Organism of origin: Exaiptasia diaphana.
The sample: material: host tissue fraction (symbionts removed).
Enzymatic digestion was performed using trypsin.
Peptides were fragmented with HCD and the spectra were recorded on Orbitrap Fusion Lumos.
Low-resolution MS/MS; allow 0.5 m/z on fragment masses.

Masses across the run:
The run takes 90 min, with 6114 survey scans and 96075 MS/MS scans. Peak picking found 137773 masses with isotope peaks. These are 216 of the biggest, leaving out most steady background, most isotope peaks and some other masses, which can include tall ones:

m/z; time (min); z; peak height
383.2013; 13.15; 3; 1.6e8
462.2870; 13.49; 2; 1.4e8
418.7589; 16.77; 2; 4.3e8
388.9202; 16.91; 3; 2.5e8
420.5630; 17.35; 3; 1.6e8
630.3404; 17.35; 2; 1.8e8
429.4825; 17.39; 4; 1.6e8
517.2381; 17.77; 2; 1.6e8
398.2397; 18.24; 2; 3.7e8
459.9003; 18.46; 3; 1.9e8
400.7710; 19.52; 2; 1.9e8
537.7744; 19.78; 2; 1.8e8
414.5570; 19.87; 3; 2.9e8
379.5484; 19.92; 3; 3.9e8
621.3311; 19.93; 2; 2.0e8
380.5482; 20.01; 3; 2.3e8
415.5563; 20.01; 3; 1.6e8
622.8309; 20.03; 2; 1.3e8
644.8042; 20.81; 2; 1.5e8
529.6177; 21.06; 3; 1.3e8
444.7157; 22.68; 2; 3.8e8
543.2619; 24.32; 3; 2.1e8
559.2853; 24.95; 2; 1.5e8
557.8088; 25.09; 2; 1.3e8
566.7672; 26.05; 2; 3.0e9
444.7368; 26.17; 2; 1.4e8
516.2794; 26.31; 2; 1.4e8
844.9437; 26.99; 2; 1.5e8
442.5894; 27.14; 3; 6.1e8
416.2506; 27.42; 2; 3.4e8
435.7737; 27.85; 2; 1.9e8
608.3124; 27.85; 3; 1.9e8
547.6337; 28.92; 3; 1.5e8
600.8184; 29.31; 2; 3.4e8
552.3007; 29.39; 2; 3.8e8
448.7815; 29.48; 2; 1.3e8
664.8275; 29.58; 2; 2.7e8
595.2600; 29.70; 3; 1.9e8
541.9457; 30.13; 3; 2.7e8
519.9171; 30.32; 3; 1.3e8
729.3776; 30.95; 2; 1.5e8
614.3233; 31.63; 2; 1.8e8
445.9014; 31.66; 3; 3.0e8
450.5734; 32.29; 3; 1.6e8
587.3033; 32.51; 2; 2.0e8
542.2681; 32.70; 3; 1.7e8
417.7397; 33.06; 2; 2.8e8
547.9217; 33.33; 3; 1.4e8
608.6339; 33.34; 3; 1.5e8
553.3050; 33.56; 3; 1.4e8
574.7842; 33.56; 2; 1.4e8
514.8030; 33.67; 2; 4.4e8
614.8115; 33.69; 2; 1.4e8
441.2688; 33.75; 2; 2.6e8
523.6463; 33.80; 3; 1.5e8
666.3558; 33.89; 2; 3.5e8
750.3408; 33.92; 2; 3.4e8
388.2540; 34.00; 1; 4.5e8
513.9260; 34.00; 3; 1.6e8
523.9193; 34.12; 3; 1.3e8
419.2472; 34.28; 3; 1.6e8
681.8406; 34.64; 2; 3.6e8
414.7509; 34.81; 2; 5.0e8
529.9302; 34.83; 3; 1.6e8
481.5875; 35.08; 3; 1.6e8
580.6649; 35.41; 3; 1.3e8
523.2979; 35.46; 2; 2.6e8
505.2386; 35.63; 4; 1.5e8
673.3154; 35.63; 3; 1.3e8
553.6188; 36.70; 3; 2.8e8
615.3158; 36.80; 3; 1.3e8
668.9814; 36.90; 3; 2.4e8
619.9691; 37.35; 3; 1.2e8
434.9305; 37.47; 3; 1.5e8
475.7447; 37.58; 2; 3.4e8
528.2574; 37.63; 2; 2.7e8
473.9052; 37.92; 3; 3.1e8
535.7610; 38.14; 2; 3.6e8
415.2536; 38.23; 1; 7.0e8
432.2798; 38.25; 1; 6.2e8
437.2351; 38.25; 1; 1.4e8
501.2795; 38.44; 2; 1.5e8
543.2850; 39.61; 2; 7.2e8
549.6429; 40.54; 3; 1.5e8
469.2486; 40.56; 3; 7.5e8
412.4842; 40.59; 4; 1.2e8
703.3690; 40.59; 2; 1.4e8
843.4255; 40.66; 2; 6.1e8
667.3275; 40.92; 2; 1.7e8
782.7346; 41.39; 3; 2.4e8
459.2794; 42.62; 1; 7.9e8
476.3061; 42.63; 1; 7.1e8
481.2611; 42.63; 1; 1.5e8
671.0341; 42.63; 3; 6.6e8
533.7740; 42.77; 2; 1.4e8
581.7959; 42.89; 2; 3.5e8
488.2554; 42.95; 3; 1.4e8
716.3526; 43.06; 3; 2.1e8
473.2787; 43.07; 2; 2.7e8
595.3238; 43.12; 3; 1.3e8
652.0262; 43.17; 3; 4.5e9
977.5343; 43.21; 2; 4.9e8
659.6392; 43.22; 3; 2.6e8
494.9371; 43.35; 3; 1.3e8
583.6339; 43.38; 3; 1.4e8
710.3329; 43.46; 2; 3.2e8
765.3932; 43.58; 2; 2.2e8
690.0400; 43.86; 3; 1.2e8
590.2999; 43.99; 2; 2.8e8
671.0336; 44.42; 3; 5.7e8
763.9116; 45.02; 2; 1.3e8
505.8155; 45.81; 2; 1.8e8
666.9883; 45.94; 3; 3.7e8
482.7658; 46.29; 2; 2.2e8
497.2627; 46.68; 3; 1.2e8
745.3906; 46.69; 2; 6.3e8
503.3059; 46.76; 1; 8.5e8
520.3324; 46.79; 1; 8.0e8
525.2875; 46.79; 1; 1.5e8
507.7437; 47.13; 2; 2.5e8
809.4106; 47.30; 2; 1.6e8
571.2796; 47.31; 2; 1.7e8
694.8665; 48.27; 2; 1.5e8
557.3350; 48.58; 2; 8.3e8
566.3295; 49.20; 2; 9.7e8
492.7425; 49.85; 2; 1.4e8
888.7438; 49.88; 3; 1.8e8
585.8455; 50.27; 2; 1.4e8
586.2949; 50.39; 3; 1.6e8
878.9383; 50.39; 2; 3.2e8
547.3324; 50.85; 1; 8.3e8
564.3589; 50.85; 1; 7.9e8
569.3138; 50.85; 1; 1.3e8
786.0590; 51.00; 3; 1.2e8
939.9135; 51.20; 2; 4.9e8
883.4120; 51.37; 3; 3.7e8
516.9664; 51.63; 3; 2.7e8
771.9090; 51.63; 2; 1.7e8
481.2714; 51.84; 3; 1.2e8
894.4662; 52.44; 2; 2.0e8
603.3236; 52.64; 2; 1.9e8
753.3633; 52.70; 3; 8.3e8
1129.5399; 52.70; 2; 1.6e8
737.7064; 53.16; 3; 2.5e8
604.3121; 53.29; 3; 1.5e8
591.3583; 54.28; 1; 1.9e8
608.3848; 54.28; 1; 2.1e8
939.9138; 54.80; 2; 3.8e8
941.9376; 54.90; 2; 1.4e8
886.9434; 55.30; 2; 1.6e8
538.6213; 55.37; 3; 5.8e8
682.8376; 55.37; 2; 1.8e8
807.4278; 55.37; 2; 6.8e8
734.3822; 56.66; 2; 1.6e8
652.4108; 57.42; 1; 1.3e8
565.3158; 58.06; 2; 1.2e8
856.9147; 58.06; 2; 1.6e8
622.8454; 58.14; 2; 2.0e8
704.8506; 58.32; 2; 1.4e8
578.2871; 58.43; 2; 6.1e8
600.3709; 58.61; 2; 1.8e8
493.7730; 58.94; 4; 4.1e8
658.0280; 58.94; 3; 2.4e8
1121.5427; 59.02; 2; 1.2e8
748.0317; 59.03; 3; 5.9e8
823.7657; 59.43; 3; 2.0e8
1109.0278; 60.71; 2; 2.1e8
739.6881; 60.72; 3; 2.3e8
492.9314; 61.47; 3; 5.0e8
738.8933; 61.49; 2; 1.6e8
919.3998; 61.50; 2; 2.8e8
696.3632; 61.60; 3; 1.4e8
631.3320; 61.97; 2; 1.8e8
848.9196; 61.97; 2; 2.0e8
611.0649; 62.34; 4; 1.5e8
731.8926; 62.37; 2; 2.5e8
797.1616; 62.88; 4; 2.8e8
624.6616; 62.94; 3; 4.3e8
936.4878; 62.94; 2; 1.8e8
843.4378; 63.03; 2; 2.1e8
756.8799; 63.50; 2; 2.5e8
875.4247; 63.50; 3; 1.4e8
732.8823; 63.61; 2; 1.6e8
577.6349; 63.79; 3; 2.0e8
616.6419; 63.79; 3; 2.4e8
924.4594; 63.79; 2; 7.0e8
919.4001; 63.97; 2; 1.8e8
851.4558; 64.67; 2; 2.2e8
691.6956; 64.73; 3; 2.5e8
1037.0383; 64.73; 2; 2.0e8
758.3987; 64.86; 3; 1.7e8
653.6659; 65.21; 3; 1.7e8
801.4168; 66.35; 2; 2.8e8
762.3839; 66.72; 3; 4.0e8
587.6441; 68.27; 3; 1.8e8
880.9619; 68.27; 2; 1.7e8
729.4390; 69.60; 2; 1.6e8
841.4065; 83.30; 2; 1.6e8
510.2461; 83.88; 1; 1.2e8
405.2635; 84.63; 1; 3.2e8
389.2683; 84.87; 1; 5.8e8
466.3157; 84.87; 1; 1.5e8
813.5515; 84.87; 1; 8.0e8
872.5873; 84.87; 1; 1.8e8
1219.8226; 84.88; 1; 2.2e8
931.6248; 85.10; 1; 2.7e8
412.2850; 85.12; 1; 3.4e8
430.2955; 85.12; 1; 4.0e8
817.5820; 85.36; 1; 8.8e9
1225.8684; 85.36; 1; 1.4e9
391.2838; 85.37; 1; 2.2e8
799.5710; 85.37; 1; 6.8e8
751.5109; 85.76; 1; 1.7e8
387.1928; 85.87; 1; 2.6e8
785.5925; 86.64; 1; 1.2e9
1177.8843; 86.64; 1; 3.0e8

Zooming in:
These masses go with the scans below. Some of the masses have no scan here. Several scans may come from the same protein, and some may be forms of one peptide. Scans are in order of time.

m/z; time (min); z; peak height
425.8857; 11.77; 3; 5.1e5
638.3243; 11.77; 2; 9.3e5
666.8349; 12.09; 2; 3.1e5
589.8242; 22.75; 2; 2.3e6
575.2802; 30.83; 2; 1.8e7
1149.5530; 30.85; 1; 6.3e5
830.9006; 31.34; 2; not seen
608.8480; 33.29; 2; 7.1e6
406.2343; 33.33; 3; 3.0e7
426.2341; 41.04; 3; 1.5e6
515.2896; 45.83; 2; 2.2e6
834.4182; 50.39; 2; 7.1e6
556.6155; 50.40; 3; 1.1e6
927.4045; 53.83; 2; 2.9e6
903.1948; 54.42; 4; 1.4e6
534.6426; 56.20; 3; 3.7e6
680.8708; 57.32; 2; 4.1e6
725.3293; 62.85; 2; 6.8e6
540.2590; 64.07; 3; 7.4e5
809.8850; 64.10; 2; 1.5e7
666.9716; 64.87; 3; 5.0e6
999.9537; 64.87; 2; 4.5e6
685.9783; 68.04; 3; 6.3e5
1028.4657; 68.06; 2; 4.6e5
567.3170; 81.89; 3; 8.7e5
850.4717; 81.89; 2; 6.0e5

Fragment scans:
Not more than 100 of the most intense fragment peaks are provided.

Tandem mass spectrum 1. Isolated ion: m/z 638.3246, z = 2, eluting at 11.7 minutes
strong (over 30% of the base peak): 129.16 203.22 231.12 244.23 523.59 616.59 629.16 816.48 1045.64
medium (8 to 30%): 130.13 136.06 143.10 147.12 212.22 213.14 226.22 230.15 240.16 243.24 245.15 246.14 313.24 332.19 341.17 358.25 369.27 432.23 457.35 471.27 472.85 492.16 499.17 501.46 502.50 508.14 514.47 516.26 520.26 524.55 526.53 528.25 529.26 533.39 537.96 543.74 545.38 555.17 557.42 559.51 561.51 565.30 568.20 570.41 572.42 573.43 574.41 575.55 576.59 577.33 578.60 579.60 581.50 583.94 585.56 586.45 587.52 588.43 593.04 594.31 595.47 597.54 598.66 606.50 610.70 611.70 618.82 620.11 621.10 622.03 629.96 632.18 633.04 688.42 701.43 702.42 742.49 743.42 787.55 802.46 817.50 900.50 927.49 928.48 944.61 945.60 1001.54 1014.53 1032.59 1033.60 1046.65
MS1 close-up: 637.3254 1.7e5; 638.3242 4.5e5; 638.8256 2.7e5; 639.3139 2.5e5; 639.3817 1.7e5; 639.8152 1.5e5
Candidates:
#1 TETKDETLNPK (confidence 99%)
From: Uncharacterized protein (A0A913XK37)
Peaks accounted for:
- 129.16: y(1)-H2O
- 147.12: y(1)
- 203.22: a(2)
- 226.22: y(2)-H2O
- 231.12: b(2)
- 244.23: y(2)
- 332.19: b(3)
- 358.25: y(3)
- 471.27: y(4)
- 523.59: y(9)²⁺
- 572.42: y(5)
- 629.16: precursor-H2O²⁺
- 701.43: y(6)
- 702.42: y(6) 13C
- 816.48: y(7)
- 817.50: y(7) 13C
- 900.50: b(8)-H2O
- 944.61: y(8)
- 945.60: y(8) 13C
- 1014.53: b(9)-H2O
- 1032.59: b(9)
- 1033.60: b(9) 13C
- 1045.64: y(9)
- 1046.65: y(9) 13C

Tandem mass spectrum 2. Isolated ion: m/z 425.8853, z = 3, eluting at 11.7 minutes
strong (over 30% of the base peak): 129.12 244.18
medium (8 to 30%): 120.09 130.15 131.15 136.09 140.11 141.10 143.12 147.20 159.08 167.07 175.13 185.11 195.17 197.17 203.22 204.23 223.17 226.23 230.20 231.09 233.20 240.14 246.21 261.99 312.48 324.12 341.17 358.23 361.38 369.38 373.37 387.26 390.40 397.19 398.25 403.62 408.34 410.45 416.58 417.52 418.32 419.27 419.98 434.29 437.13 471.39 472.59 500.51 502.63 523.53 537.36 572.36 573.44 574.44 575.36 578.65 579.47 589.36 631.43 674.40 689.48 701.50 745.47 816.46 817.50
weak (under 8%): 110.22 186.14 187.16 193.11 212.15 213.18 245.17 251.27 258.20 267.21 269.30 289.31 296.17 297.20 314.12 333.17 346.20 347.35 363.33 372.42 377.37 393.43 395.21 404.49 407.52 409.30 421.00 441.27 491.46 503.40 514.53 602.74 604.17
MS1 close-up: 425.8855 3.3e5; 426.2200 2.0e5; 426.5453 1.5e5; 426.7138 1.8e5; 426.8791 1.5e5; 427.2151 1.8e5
Same neutral mass as scan 1, in a different charge state and at about the same time. The peaks in common include that scan's y(1), y(2), y(3), y(4), y(5), y(6), y(7) and y(9)²⁺.
Candidates:
#1 TETKDETLNPK (confidence 99%)
From: Uncharacterized protein (A0A913XK37)
Peaks accounted for:
- 129.12: y(1)-H2O
- 147.20: y(1)
- 244.18: y(2)
- 314.12: b(3)-H2O
- 341.17: y(3)-NH3
- 358.23: y(3)
- 471.39: y(4)
- 523.53: y(9)²⁺
- 572.36: y(5)
- 575.36: b(5)
- 701.50: y(6)
- 816.46: y(7)
- 817.50: y(7) 13C

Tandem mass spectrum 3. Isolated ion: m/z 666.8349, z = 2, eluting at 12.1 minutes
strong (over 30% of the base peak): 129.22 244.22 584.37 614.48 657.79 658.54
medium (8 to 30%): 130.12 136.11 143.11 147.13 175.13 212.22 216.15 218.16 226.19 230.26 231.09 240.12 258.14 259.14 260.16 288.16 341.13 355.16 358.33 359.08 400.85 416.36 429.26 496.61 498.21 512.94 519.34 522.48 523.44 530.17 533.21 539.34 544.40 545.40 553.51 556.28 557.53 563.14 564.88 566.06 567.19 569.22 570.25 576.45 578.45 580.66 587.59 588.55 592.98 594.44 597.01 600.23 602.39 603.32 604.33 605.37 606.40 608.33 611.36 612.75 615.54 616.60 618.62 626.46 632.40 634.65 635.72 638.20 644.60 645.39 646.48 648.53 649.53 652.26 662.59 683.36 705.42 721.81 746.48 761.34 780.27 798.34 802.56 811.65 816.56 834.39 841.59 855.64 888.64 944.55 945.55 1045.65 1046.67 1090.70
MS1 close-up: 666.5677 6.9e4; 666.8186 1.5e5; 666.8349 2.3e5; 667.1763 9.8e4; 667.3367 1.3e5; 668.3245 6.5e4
Relative to scan 1, this peptide measures about 57.02 Da heavier. The peaks in common include that scan's y(1), y(2), y(3), y(7), y(8) and y(9). Moved by the same mass: scan 1's b(2) to 288.16.
Candidates:
#1 (cam)-TETKDETLNPK (confidence 65%)
#2 TE(cam)TKDETLNPK (confidence 5%)
The fragments leave the site open.
From: Uncharacterized protein (A0A913XK37), if the peptide is right
Peaks accounted for, taking the likeliest candidate:
- 129.22: y(1)-H2O
- 147.13: y(1)
- 226.19: y(2)-H2O
- 244.22: y(2)
- 260.16: a(2)
- 288.16: b(2)
- 358.33: y(3)
- 632.40: b(5)
- 657.79: precursor-H2O²⁺
- 761.34: b(6)
- 816.56: y(7)
- 944.55: y(8)
- 945.55: y(8) 13C
- 1045.65: y(9)
- 1046.67: y(9) 13C

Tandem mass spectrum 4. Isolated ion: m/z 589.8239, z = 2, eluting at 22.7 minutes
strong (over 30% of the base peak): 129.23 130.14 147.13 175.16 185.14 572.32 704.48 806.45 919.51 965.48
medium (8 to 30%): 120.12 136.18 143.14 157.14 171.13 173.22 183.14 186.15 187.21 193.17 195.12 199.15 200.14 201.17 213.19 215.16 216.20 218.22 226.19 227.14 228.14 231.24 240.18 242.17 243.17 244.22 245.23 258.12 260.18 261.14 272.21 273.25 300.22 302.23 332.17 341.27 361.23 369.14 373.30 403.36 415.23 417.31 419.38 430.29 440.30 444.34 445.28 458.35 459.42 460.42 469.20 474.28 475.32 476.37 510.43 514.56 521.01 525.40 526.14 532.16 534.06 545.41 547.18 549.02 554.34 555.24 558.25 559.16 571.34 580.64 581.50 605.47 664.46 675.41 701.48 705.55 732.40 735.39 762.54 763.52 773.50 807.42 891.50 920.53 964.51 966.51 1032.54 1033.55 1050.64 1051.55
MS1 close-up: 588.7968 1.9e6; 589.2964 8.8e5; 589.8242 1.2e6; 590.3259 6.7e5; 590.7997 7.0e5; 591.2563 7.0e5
Candidates:
#1 KGSSDPYAIIK (confidence 99%)
From: Uncharacterized protein (A0A913XK37)
Peaks accounted for:
- 129.23: y(1)-H2O
- 136.18: imm Y
- 147.13: y(1)
- 186.15: b(2)
- 243.17: y(2)-NH3
- 260.18: y(2)
- 273.25: b(3)
- 373.30: y(3)
- 444.34: y(4)
- 475.32: b(5)
- 476.37: b(5) 13C
- 554.34: b(6)-H2O
- 555.24: b(6)-NH3
- 572.32: b(6)
- 704.48: y(6)
- 705.55: y(6) 13C
- 735.39: b(7)
- 806.45: b(8)
- 807.42: b(8) 13C
- 919.51: b(9)
- 920.53: b(9) 13C
- 1032.54: b(10)
- 1050.64: y(10)
- 1051.55: y(10) 13C

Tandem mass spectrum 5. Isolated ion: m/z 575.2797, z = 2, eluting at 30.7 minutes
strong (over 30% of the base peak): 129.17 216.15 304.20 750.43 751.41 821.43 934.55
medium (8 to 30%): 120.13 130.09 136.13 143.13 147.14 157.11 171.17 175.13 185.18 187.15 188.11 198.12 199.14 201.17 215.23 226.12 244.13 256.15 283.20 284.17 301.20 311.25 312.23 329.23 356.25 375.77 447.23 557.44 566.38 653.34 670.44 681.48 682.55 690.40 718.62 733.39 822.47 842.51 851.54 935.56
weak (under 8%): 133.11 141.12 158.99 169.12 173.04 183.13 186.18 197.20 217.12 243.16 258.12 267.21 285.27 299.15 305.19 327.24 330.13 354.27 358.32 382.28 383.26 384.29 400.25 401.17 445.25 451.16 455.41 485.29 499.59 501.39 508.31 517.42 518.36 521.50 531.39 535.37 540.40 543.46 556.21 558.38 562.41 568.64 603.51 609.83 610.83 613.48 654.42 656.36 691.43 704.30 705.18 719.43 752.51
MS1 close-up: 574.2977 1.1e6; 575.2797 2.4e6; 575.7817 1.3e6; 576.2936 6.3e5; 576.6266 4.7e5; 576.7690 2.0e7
Candidates:
#1 NTLAPSFDER (confidence 99%)
From: Uncharacterized protein (A0A913XK37)
Peaks accounted for:
- 120.13: imm F
- 157.11: y(1)-H2O
- 175.13: y(1)
- 188.11: a(2)
- 198.12: b(2)-H2O
- 216.15: b(2)
- 301.20: a(3)
- 304.20: y(2)
- 311.25: b(3)-H2O
- 327.24: y(5)²⁺
- 329.23: b(3)
- 375.77: y(6)²⁺
- 382.28: b(4)-H2O
- 383.26: b(4)-NH3
- 400.25: b(4)
- 653.34: y(5)
- 733.39: y(6)-NH3
- 750.43: y(6)
- 751.41: y(6) 13C
- 821.43: y(7)
- 822.47: y(7) 13C
- 934.55: y(8)
- 935.56: y(8) 13C

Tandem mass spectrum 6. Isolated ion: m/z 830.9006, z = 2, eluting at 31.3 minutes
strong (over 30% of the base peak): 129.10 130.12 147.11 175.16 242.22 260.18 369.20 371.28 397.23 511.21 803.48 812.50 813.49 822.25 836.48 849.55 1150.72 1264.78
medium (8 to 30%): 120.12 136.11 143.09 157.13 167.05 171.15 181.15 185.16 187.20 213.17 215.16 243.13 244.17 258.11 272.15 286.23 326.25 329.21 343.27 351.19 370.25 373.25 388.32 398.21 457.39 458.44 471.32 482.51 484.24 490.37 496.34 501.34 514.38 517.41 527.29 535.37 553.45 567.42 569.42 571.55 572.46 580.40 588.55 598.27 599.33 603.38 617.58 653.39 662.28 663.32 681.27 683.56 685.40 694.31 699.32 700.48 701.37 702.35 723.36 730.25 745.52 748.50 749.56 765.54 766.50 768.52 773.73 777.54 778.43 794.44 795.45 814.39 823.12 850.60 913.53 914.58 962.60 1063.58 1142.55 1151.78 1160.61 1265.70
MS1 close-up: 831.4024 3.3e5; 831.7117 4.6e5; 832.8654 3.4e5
Candidates:
#1 DSGHNSTITC(cam)SLQLK (confidence 99%)
From: Uncharacterized protein (A0A913XK37)
Peaks accounted for:
- 129.10: y(1)-H2O
- 147.11: y(1)
- 175.16: a(2)
- 185.16: b(2)-H2O
- 242.22: y(2)-H2O or b(3)-H2O
- 260.18: b(3) or y(2)
- 369.20: a(4)
- 371.28: y(3)-NH3
- 388.32: y(3)
- 397.23: b(4)
- 501.34: y(4)
- 511.21: b(5)
- 588.55: y(5)
- 598.27: b(6)
- 681.27: b(7)-H2O
- 699.32: b(7)
- 748.50: y(6)
- 794.44: b(8)-H2O
- 812.50: b(8)
- 822.25: precursor-H2O²⁺
- 849.55: y(7)
- 850.60: y(7) 13C
- 913.53: b(9)
- 962.60: y(8)
- 1063.58: y(9)
- 1142.55: b(11)-H2O
- 1150.72: y(10)
- 1151.78: y(10) 13C
- 1160.61: b(11)
- 1264.78: y(11)
- 1265.70: y(11) 13C

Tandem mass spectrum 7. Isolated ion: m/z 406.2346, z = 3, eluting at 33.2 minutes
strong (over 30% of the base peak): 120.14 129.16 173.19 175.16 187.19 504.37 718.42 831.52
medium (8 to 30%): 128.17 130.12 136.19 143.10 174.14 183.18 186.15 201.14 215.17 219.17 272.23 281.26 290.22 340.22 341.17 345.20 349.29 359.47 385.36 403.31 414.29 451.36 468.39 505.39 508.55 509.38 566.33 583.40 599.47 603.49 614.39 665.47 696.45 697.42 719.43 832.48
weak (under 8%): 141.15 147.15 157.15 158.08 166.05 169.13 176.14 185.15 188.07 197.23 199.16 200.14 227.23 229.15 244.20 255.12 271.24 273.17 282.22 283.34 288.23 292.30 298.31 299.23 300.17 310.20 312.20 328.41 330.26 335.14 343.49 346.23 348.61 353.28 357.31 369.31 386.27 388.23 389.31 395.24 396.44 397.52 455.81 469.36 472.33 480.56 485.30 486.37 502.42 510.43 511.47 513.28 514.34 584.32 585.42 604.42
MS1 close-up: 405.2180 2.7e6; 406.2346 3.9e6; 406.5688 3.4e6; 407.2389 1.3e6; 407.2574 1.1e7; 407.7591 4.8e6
Candidates:
#1 SIGKLDVTLDR (confidence 99%)
From: Uncharacterized protein (A0A913XK37)
Peaks accounted for:
- 157.15: y(1)-H2O
- 173.19: a(2)
- 175.16: y(1)
- 183.18: b(2)-H2O
- 201.14: b(2)
- 272.23: y(2)-H2O
- 290.22: y(2)
- 357.31: b(7)²⁺
- 369.31: b(4)-NH3
- 403.31: y(3)
- 504.37: y(4)
- 505.39: y(4) 13C
- 603.49: y(5)
- 604.42: y(5) 13C
- 614.39: b(6)
- 718.42: y(6)
- 719.43: y(6) 13C
- 831.52: y(7)
- 832.48: y(7) 13C

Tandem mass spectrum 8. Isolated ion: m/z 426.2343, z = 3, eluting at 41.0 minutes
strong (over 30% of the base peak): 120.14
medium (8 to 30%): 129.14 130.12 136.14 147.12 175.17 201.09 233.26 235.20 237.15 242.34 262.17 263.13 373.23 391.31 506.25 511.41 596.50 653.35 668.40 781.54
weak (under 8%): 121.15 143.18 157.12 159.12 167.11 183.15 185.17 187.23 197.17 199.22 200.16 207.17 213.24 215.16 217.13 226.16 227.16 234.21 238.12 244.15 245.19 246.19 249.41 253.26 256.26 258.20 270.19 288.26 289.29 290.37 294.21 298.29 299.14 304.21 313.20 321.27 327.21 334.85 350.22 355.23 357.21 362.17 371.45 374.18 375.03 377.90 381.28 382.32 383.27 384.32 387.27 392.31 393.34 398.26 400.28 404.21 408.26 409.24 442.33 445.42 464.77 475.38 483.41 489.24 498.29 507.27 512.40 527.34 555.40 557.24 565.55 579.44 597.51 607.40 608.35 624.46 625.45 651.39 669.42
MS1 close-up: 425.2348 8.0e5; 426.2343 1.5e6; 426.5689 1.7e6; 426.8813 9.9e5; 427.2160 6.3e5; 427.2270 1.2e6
Candidates:
#1 IRIQLFDEDK (confidence 98%)
From: Uncharacterized protein (A0A913XK37)
Peaks accounted for:
- 120.14: imm F
- 129.14: y(1)-H2O
- 147.12: y(1)
- 242.34: a(2)
- 262.17: y(2)
- 270.19: b(2)
- 373.23: y(3)-H2O
- 391.31: y(3)
- 392.31: y(3) 13C
- 506.25: y(4)
- 507.27: y(4) 13C
- 511.41: b(4)
- 512.40: b(4) 13C
- 624.46: b(5)
- 653.35: y(5)

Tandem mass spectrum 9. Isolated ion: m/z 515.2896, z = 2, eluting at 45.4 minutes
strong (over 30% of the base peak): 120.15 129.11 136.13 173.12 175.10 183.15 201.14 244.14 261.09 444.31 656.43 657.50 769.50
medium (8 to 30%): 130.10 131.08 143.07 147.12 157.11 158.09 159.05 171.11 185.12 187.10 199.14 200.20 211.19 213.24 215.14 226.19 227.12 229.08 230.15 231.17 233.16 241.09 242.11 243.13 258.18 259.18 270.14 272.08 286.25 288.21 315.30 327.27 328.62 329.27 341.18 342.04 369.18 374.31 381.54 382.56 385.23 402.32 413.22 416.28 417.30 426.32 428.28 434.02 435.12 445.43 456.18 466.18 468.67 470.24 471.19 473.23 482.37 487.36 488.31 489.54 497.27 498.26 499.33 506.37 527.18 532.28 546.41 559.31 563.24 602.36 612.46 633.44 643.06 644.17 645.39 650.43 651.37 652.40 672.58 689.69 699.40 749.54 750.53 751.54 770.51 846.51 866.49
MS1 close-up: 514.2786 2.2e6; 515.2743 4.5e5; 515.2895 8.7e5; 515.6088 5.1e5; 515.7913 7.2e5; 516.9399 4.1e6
Candidates:
#1 YPLPDGVLR (confidence 98%)
From: Uncharacterized protein (A0A913XK37)
Peaks accounted for:
- 157.11: y(1)-H2O
- 175.10: y(1)
- 233.16: a(2)
- 261.09: b(2)
- 288.21: y(2)
- 374.31: b(3)
- 444.31: y(4)
- 445.43: y(4) 13C
- 471.19: b(4)
- 506.37: precursor-H2O²⁺
- 559.31: y(5)
- 656.43: y(6)
- 657.50: y(6) 13C
- 769.50: y(7)
- 866.49: y(8)

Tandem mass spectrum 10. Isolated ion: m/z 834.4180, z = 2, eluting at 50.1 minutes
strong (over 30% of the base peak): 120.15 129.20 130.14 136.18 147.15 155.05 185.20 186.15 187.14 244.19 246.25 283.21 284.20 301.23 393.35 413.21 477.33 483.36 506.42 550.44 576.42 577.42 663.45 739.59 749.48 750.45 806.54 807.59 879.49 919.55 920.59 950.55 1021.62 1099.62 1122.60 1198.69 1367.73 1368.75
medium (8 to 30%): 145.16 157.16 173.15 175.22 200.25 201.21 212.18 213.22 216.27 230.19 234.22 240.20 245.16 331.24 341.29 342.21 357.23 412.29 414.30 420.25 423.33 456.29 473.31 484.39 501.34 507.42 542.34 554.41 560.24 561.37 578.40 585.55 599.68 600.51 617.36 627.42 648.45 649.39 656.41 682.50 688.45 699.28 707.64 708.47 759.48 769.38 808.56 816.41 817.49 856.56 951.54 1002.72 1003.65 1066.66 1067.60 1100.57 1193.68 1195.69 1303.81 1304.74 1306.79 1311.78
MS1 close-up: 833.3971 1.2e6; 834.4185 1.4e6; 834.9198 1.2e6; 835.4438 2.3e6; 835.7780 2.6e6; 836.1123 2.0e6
Candidates:
#1 ATQGDEM(ox)LGTAALFVK (confidence 99%)
From: Uncharacterized protein (A0A913XK37)
Peaks accounted for:
- 120.15: imm F
- 129.20: y(1)-H2O
- 145.16: a(2)
- 147.15: y(1)
- 155.05: b(2)-H2O
- 173.15: b(2)
- 246.25: y(2)
- 283.21: b(3)-H2O
- 301.23: b(3)
- 341.29: b(4)-NH3
- 393.35: y(3)
- 456.29: b(5)-NH3
- 473.31: b(5)
- 506.42: y(4)
- 577.42: y(5)
- 578.40: y(5) 13C
- 648.45: y(6)
- 749.48: y(7)
- 806.54: y(8)
- 807.59: y(8) 13C
- 919.55: y(9)
- 920.59: y(9) 13C
- 1066.66: y(10)
- 1067.60: y(10) 13C
- 1195.69: y(11)
- 1367.73: y(13)
- 1368.75: y(13) 13C

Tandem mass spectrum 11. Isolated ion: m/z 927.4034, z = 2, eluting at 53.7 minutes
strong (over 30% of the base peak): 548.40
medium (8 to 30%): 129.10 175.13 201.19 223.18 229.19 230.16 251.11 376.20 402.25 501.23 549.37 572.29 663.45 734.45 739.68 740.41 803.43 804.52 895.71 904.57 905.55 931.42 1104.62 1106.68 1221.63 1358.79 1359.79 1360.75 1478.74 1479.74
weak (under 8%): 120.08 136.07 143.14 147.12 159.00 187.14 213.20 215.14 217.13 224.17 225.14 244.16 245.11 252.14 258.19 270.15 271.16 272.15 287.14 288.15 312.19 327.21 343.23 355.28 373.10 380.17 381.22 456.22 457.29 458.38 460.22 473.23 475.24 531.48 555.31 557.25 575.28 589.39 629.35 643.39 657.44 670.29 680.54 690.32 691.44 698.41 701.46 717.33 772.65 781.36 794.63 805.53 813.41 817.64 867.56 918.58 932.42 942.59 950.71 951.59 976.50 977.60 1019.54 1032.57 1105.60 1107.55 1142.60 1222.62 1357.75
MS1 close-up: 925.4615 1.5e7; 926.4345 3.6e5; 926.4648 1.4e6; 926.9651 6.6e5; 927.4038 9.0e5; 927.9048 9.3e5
Candidates:
#1 DLM(ox)PC(cam)DSDGLADPYIR (confidence 99%)
From: Uncharacterized protein (A0A913XK37)
Peaks accounted for:
- 136.07: imm Y
- 175.13: y(1)
- 201.19: a(2)
- 229.19: b(2)
- 288.15: y(2)
- 376.20: b(3)
- 473.23: b(4)
- 548.40: y(4)
- 549.37: y(4) 13C
- 663.45: y(5)
- 717.33: y(6)-NH3
- 734.45: y(6)
- 804.52: y(14)-H2O²⁺
- 813.41: y(14)²⁺
- 904.57: y(8)
- 905.55: y(8) 13C
- 918.58: precursor-H2O²⁺
- 1019.54: y(9)
- 1106.68: y(10)
- 1107.55: y(10) 13C
- 1221.63: y(11)
- 1222.62: y(11) 13C
- 1478.74: y(13)
- 1479.74: y(13) 13C

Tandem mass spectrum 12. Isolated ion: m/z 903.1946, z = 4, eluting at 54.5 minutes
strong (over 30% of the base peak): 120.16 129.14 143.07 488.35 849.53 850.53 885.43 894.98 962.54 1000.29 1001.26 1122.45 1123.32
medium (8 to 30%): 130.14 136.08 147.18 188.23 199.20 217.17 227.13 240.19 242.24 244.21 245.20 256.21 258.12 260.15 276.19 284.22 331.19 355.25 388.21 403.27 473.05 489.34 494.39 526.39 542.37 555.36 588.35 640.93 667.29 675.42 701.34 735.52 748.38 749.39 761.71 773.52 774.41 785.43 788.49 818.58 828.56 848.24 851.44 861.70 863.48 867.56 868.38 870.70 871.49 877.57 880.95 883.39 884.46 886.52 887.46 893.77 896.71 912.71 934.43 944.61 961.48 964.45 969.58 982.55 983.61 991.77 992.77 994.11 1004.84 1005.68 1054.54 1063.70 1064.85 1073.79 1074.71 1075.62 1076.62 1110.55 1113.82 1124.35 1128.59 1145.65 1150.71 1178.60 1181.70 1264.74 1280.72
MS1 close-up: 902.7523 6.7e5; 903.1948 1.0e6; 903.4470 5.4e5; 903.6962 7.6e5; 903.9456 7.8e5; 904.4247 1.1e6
Candidates:
#1 LLKDEDM(ox)TFEQPFPLKDSGHNSTITC(cam)SLQLK isolated at M+1 (confidence 98%)
From: Uncharacterized protein (A0A913XK37)
Peaks accounted for:
- 120.16: imm F
- 129.14: y(1)-H2O
- 147.18: y(1)
- 199.20: a(2)
- 242.24: y(2)-H2O
- 260.15: y(2)
- 355.25: b(3)
- 388.21: y(3)
- 555.36: b(9)²⁺
- 588.35: y(5)
- 748.38: y(6)
- 849.53: y(7)
- 894.98: y(16)²⁺
- 944.61: y(8)-H2O
- 962.54: b(8) or y(8)
- 1000.29: y(18)²⁺
- 1063.70: y(9)
- 1073.79: y(19)²⁺
- 1122.45: y(20)²⁺
- 1150.71: y(10)
- 1264.74: y(11)

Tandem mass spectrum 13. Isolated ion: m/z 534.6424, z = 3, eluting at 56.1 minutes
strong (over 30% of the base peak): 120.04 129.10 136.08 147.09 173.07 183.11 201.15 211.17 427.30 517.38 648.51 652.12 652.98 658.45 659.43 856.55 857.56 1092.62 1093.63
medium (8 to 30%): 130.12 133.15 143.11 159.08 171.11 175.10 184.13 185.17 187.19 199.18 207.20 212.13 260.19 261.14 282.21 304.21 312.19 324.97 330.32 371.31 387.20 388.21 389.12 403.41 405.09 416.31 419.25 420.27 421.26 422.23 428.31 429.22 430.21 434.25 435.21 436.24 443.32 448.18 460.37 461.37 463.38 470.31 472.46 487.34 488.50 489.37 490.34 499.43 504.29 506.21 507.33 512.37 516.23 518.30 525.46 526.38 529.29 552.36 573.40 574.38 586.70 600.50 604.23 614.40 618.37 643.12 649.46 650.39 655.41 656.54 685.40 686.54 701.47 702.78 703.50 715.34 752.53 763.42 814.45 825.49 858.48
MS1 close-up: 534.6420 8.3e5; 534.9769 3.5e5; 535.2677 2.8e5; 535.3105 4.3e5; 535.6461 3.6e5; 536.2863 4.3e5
Candidates:
#1 ISVPLTDIDPYKLK (confidence 99%)
From: Uncharacterized protein (A0A913XK37)
Peaks accounted for:
- 129.10: y(1)-H2O
- 136.08: imm Y
- 147.09: y(1)
- 173.07: a(2)
- 183.11: b(2)-H2O
- 201.15: b(2)
- 260.19: y(2)
- 282.21: b(3)-H2O
- 388.21: y(3)
- 420.27: b(8)²⁺
- 517.38: b(10)-H2O²⁺
- 648.51: y(5)
- 649.46: y(5) 13C
- 652.12: y(11)²⁺
- 701.47: y(12)²⁺
- 763.42: y(6)
- 1092.62: y(9)
- 1093.63: y(9) 13C

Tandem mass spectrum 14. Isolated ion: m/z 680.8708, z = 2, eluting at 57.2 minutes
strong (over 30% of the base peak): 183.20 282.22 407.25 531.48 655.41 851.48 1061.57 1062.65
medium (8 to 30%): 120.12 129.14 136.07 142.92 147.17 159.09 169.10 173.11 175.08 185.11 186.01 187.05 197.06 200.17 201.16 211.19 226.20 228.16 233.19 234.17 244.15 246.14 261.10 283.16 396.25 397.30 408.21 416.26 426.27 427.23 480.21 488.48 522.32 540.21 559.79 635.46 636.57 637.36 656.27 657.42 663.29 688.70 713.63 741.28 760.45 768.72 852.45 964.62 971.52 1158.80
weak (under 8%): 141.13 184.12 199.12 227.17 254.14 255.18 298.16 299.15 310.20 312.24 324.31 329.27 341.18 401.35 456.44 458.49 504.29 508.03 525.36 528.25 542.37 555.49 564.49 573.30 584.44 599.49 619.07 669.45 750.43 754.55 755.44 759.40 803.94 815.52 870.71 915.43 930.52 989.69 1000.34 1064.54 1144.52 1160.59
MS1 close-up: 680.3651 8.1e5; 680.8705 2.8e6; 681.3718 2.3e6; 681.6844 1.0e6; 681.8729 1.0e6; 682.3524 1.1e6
Against scan 13, the neutral mass is about 241.18 Da lighter. The peaks in common include that scan's b(2) and y(1). Shifted by that mass, divided by the ion's charge: that scan's y(5) to 407.25 (y(3) here), y(6) to 522.32 (y(4) here), y(9) to 851.48 (y(7) here), y(11)²⁺ to 531.48 (y(9)²⁺ here).
Candidates:
#1 ISVPLTDIDPYK (confidence 99%)
From: Uncharacterized protein (A0A913XK37)
Peaks accounted for:
- 129.14: y(1)-H2O
- 136.07: imm Y
- 147.17: y(1)
- 173.11: a(2)
- 183.20: b(2)-H2O
- 201.16: b(2)
- 282.22: b(3)-H2O
- 310.20: y(2)
- 397.30: b(4)
- 407.25: y(3)
- 408.21: y(3) 13C
- 426.27: y(7)²⁺
- 504.29: y(4)-H2O
- 522.32: y(4)
- 531.48: y(9)²⁺
- 635.46: y(5)
- 750.43: y(6)
- 851.48: y(7)
- 852.45: y(7) 13C
- 964.62: y(8)
- 1061.57: y(9)
- 1062.65: y(9) 13C
- 1160.59: y(10)

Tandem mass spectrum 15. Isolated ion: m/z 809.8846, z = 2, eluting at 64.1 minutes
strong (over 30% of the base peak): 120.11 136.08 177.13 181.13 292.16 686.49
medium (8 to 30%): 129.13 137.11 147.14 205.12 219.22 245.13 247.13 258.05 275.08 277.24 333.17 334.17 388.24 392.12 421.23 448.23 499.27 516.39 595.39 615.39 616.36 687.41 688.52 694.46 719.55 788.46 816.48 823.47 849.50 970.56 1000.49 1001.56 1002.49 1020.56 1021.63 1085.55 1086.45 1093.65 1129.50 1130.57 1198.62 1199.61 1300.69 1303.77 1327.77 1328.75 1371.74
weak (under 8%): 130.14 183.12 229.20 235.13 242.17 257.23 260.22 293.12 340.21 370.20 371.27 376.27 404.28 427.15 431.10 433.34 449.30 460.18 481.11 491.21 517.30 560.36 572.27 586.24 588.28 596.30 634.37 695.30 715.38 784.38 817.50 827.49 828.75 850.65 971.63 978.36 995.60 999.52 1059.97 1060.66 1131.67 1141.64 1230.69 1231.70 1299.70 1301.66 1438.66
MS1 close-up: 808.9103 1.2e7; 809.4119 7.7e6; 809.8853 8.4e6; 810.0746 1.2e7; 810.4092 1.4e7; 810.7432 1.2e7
Candidates:
#1 YQELDFEVFDSVK (confidence 99%)
From: Uncharacterized protein (A0A913XK37)
Peaks accounted for:
- 120.11: imm F
- 129.13: y(1)-H2O
- 147.14: y(1)
- 229.20: y(2)-NH3
- 275.08: b(2)-NH3
- 292.16: b(2)
- 333.17: y(3)
- 404.28: b(3)-NH3
- 421.23: b(3)
- 448.23: y(4)
- 516.39: b(4)-H2O
- 595.39: y(5)
- 596.30: y(5) 13C
- 694.46: y(6)
- 695.30: y(6) 13C
- 719.55: y(12)-H2O²⁺
- 823.47: y(7)
- 970.56: y(8)
- 971.63: y(8) 13C
- 1085.55: y(9)
- 1086.45: y(9) 13C
- 1198.62: y(10)
- 1199.61: y(10) 13C
- 1327.77: y(11)
- 1328.75: y(11) 13C
- 1438.66: y(12)-NH3

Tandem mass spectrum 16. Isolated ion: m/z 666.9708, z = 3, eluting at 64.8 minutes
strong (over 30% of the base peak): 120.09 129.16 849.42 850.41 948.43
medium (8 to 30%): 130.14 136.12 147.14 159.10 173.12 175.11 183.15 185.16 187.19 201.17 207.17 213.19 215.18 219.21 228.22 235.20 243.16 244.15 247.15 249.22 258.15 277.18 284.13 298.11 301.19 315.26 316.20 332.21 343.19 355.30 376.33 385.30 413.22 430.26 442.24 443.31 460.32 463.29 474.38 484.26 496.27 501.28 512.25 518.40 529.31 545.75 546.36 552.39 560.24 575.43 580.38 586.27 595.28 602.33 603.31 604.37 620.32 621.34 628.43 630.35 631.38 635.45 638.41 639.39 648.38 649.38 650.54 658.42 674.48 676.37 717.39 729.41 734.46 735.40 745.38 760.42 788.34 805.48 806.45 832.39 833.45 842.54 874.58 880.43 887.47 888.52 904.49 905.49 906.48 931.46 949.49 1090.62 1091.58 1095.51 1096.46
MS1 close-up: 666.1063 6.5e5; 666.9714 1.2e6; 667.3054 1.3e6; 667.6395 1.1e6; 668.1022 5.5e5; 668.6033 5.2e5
Candidates:
#1 WNEVFEVFVDNC(cam)QGQK (confidence 99%)
From: Uncharacterized protein (A0A913XK37)
Peaks accounted for:
- 120.09: imm F
- 129.16: y(1)-H2O
- 147.14: y(1)
- 284.13: b(2)-NH3
- 301.19: b(2)
- 315.26: y(3)-NH3
- 332.21: y(3)
- 413.22: b(3)-NH3
- 430.26: b(3)
- 443.31: y(4)-NH3
- 460.32: y(4)
- 512.25: b(4)-NH3
- 529.31: b(4)
- 602.33: y(5)-H2O
- 620.32: y(5)
- 676.37: b(5)
- 717.39: y(6)-NH3
- 734.46: y(6)
- 735.40: y(6) 13C
- 788.34: b(6)-NH3
- 805.48: b(6)
- 806.45: b(6) 13C
- 832.39: y(7)-NH3
- 833.45: y(7)-NH3 13C
- 849.42: y(7)
- 850.41: y(7) 13C
- 887.47: b(7)-NH3
- 888.52: b(7)-NH3 13C
- 904.49: b(7)
- 948.43: y(8)
- 949.49: y(8) 13C
- 1095.51: y(9)
- 1096.46: y(9) 13C

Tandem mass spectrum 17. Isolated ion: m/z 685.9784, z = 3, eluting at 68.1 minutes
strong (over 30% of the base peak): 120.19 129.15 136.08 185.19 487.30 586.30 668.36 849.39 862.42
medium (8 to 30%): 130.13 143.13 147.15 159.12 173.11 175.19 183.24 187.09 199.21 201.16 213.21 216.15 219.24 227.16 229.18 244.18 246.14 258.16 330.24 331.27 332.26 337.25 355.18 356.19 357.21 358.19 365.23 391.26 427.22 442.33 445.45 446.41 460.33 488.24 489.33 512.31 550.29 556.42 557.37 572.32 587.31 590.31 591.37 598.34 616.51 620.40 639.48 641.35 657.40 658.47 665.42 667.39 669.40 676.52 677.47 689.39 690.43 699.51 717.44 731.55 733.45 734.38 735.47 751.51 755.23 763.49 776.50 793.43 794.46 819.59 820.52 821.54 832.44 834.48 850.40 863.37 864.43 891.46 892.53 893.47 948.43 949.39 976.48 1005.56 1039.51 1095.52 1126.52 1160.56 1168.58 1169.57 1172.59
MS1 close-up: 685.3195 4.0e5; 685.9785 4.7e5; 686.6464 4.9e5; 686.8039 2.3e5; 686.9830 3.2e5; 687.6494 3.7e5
Against scan 16, the neutral mass is about 57.02 Da heavier. The peaks in common include that scan's y(1), y(3), y(4), y(5), y(6), y(7), y(8) and y(9). Shifted by that mass: scan 16's b(2) to 358.19, b(3) to 487.30, b(4) to 586.30, b(5) to 733.45, b(6) to 862.42.
Candidates:
#1 (cam)-WNEVFEVFVDNC(cam)QGQK (confidence 90%)
From: Uncharacterized protein (A0A913XK37)
Peaks accounted for:
- 120.19: imm F
- 129.15: y(1)-H2O
- 147.15: y(1)
- 159.12: imm W
- 216.15: a(1)
- 244.18: b(1)
- 258.16: y(2)-NH3
- 330.24: a(2)
- 332.26: y(3)
- 358.19: b(2)
- 442.33: y(4)-H2O
- 460.33: y(4)
- 487.30: b(3)
- 488.24: b(3) 13C
- 586.30: b(4)
- 587.31: b(4) 13C
- 620.40: y(5)
- 733.45: b(5)
- 734.38: y(6)
- 735.47: y(6) 13C
- 849.39: y(7)
- 850.40: y(7) 13C
- 862.42: b(6)
- 863.37: b(6) 13C
- 891.46: b(14)²⁺
- 948.43: y(8)
- 949.39: y(8) 13C
- 1095.52: y(9)

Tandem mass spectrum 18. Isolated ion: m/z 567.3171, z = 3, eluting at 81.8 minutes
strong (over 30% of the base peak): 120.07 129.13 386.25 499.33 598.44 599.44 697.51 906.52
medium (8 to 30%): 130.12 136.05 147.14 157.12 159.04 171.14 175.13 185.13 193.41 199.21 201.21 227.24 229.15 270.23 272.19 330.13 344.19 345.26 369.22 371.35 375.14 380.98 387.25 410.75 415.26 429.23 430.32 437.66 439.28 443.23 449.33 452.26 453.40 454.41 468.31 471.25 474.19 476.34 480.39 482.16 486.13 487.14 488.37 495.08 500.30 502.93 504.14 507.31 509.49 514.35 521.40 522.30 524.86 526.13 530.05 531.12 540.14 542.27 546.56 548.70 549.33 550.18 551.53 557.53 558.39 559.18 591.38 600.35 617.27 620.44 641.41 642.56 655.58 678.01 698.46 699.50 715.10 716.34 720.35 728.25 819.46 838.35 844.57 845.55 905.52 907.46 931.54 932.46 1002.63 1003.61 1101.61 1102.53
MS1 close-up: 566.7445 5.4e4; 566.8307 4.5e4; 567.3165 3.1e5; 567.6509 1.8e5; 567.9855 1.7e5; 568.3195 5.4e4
Candidates:
#1 GVIDDVVASFVVLPNR (confidence 99%)
From: Uncharacterized protein (A0A913XK37)
Peaks accounted for:
- 120.07: imm F
- 129.13: a(2)
- 157.12: b(2)
- 175.13: y(1)
- 270.23: b(3)
- 272.19: y(2)-NH3
- 369.22: y(3)-NH3
- 386.25: y(3)
- 387.25: y(3) 13C
- 499.33: y(4)
- 551.53: y(10)²⁺
- 598.44: y(5)
- 697.51: y(6)
- 844.57: y(7)
- 845.55: y(7) 13C
- 931.54: y(8)
- 932.46: y(8) 13C
- 1002.63: y(9)
- 1101.61: y(10)

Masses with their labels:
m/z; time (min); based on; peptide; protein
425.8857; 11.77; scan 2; TETKDETLNPK; Uncharacterized protein (A0A913XK37)
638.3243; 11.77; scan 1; TETKDETLNPK; Uncharacterized protein (A0A913XK37)
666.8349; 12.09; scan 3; (cam)-TETKDETLNPK (uncertain); Uncharacterized protein (A0A913XK37), if the peptide is right
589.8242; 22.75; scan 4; KGSSDPYAIIK; Uncharacterized protein (A0A913XK37)
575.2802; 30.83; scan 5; NTLAPSFDER; Uncharacterized protein (A0A913XK37)
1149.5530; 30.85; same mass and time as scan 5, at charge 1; NTLAPSFDER; Uncharacterized protein (A0A913XK37)
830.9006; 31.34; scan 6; DSGHNSTITC(cam)SLQLK; Uncharacterized protein (A0A913XK37)
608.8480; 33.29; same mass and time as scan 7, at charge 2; SIGKLDVTLDR; Uncharacterized protein (A0A913XK37)
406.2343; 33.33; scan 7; SIGKLDVTLDR; Uncharacterized protein (A0A913XK37)
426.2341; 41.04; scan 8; IRIQLFDEDK; Uncharacterized protein (A0A913XK37)
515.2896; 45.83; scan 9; YPLPDGVLR; Uncharacterized protein (A0A913XK37)
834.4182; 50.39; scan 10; ATQGDEM(ox)LGTAALFVK; Uncharacterized protein (A0A913XK37)
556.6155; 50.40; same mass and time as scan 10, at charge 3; ATQGDEM(ox)LGTAALFVK; Uncharacterized protein (A0A913XK37)
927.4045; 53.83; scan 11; DLM(ox)PC(cam)DSDGLADPYIR; Uncharacterized protein (A0A913XK37)
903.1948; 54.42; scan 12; LLKDEDM(ox)TFEQPFPLKDSGHNSTITC(cam)SLQLK isolated at M+1; Uncharacterized protein (A0A913XK37)
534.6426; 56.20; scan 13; ISVPLTDIDPYKLK; Uncharacterized protein (A0A913XK37)
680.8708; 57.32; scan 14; ISVPLTDIDPYK; Uncharacterized protein (A0A913XK37)
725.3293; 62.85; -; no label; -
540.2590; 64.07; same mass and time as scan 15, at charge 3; YQELDFEVFDSVK; Uncharacterized protein (A0A913XK37)
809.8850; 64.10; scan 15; YQELDFEVFDSVK; Uncharacterized protein (A0A913XK37)
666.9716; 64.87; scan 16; WNEVFEVFVDNC(cam)QGQK; Uncharacterized protein (A0A913XK37)
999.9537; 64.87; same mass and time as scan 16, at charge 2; WNEVFEVFVDNC(cam)QGQK; Uncharacterized protein (A0A913XK37)
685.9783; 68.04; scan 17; (cam)-WNEVFEVFVDNC(cam)QGQK; Uncharacterized protein (A0A913XK37)
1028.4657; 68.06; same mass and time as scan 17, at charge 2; (cam)-WNEVFEVFVDNC(cam)QGQK; Uncharacterized protein (A0A913XK37)
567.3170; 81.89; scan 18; GVIDDVVASFVVLPNR; Uncharacterized protein (A0A913XK37)
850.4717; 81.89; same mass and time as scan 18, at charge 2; GVIDDVVASFVVLPNR; Uncharacterized protein (A0A913XK37)

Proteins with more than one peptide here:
- Scans 1, 2, 4, 5, 6, 7, 8, 9, 10, 11, 12, 13, 14, 15, 16, 17 and 18: 15 peptides of Uncharacterized protein (A0A913XK37). These scans cover residues 284-322, 341-351, 359-395, 454-469, 525-537, 540-581, 667-682 and 702-711 of its 773 residues. Scan 3 may belong here too.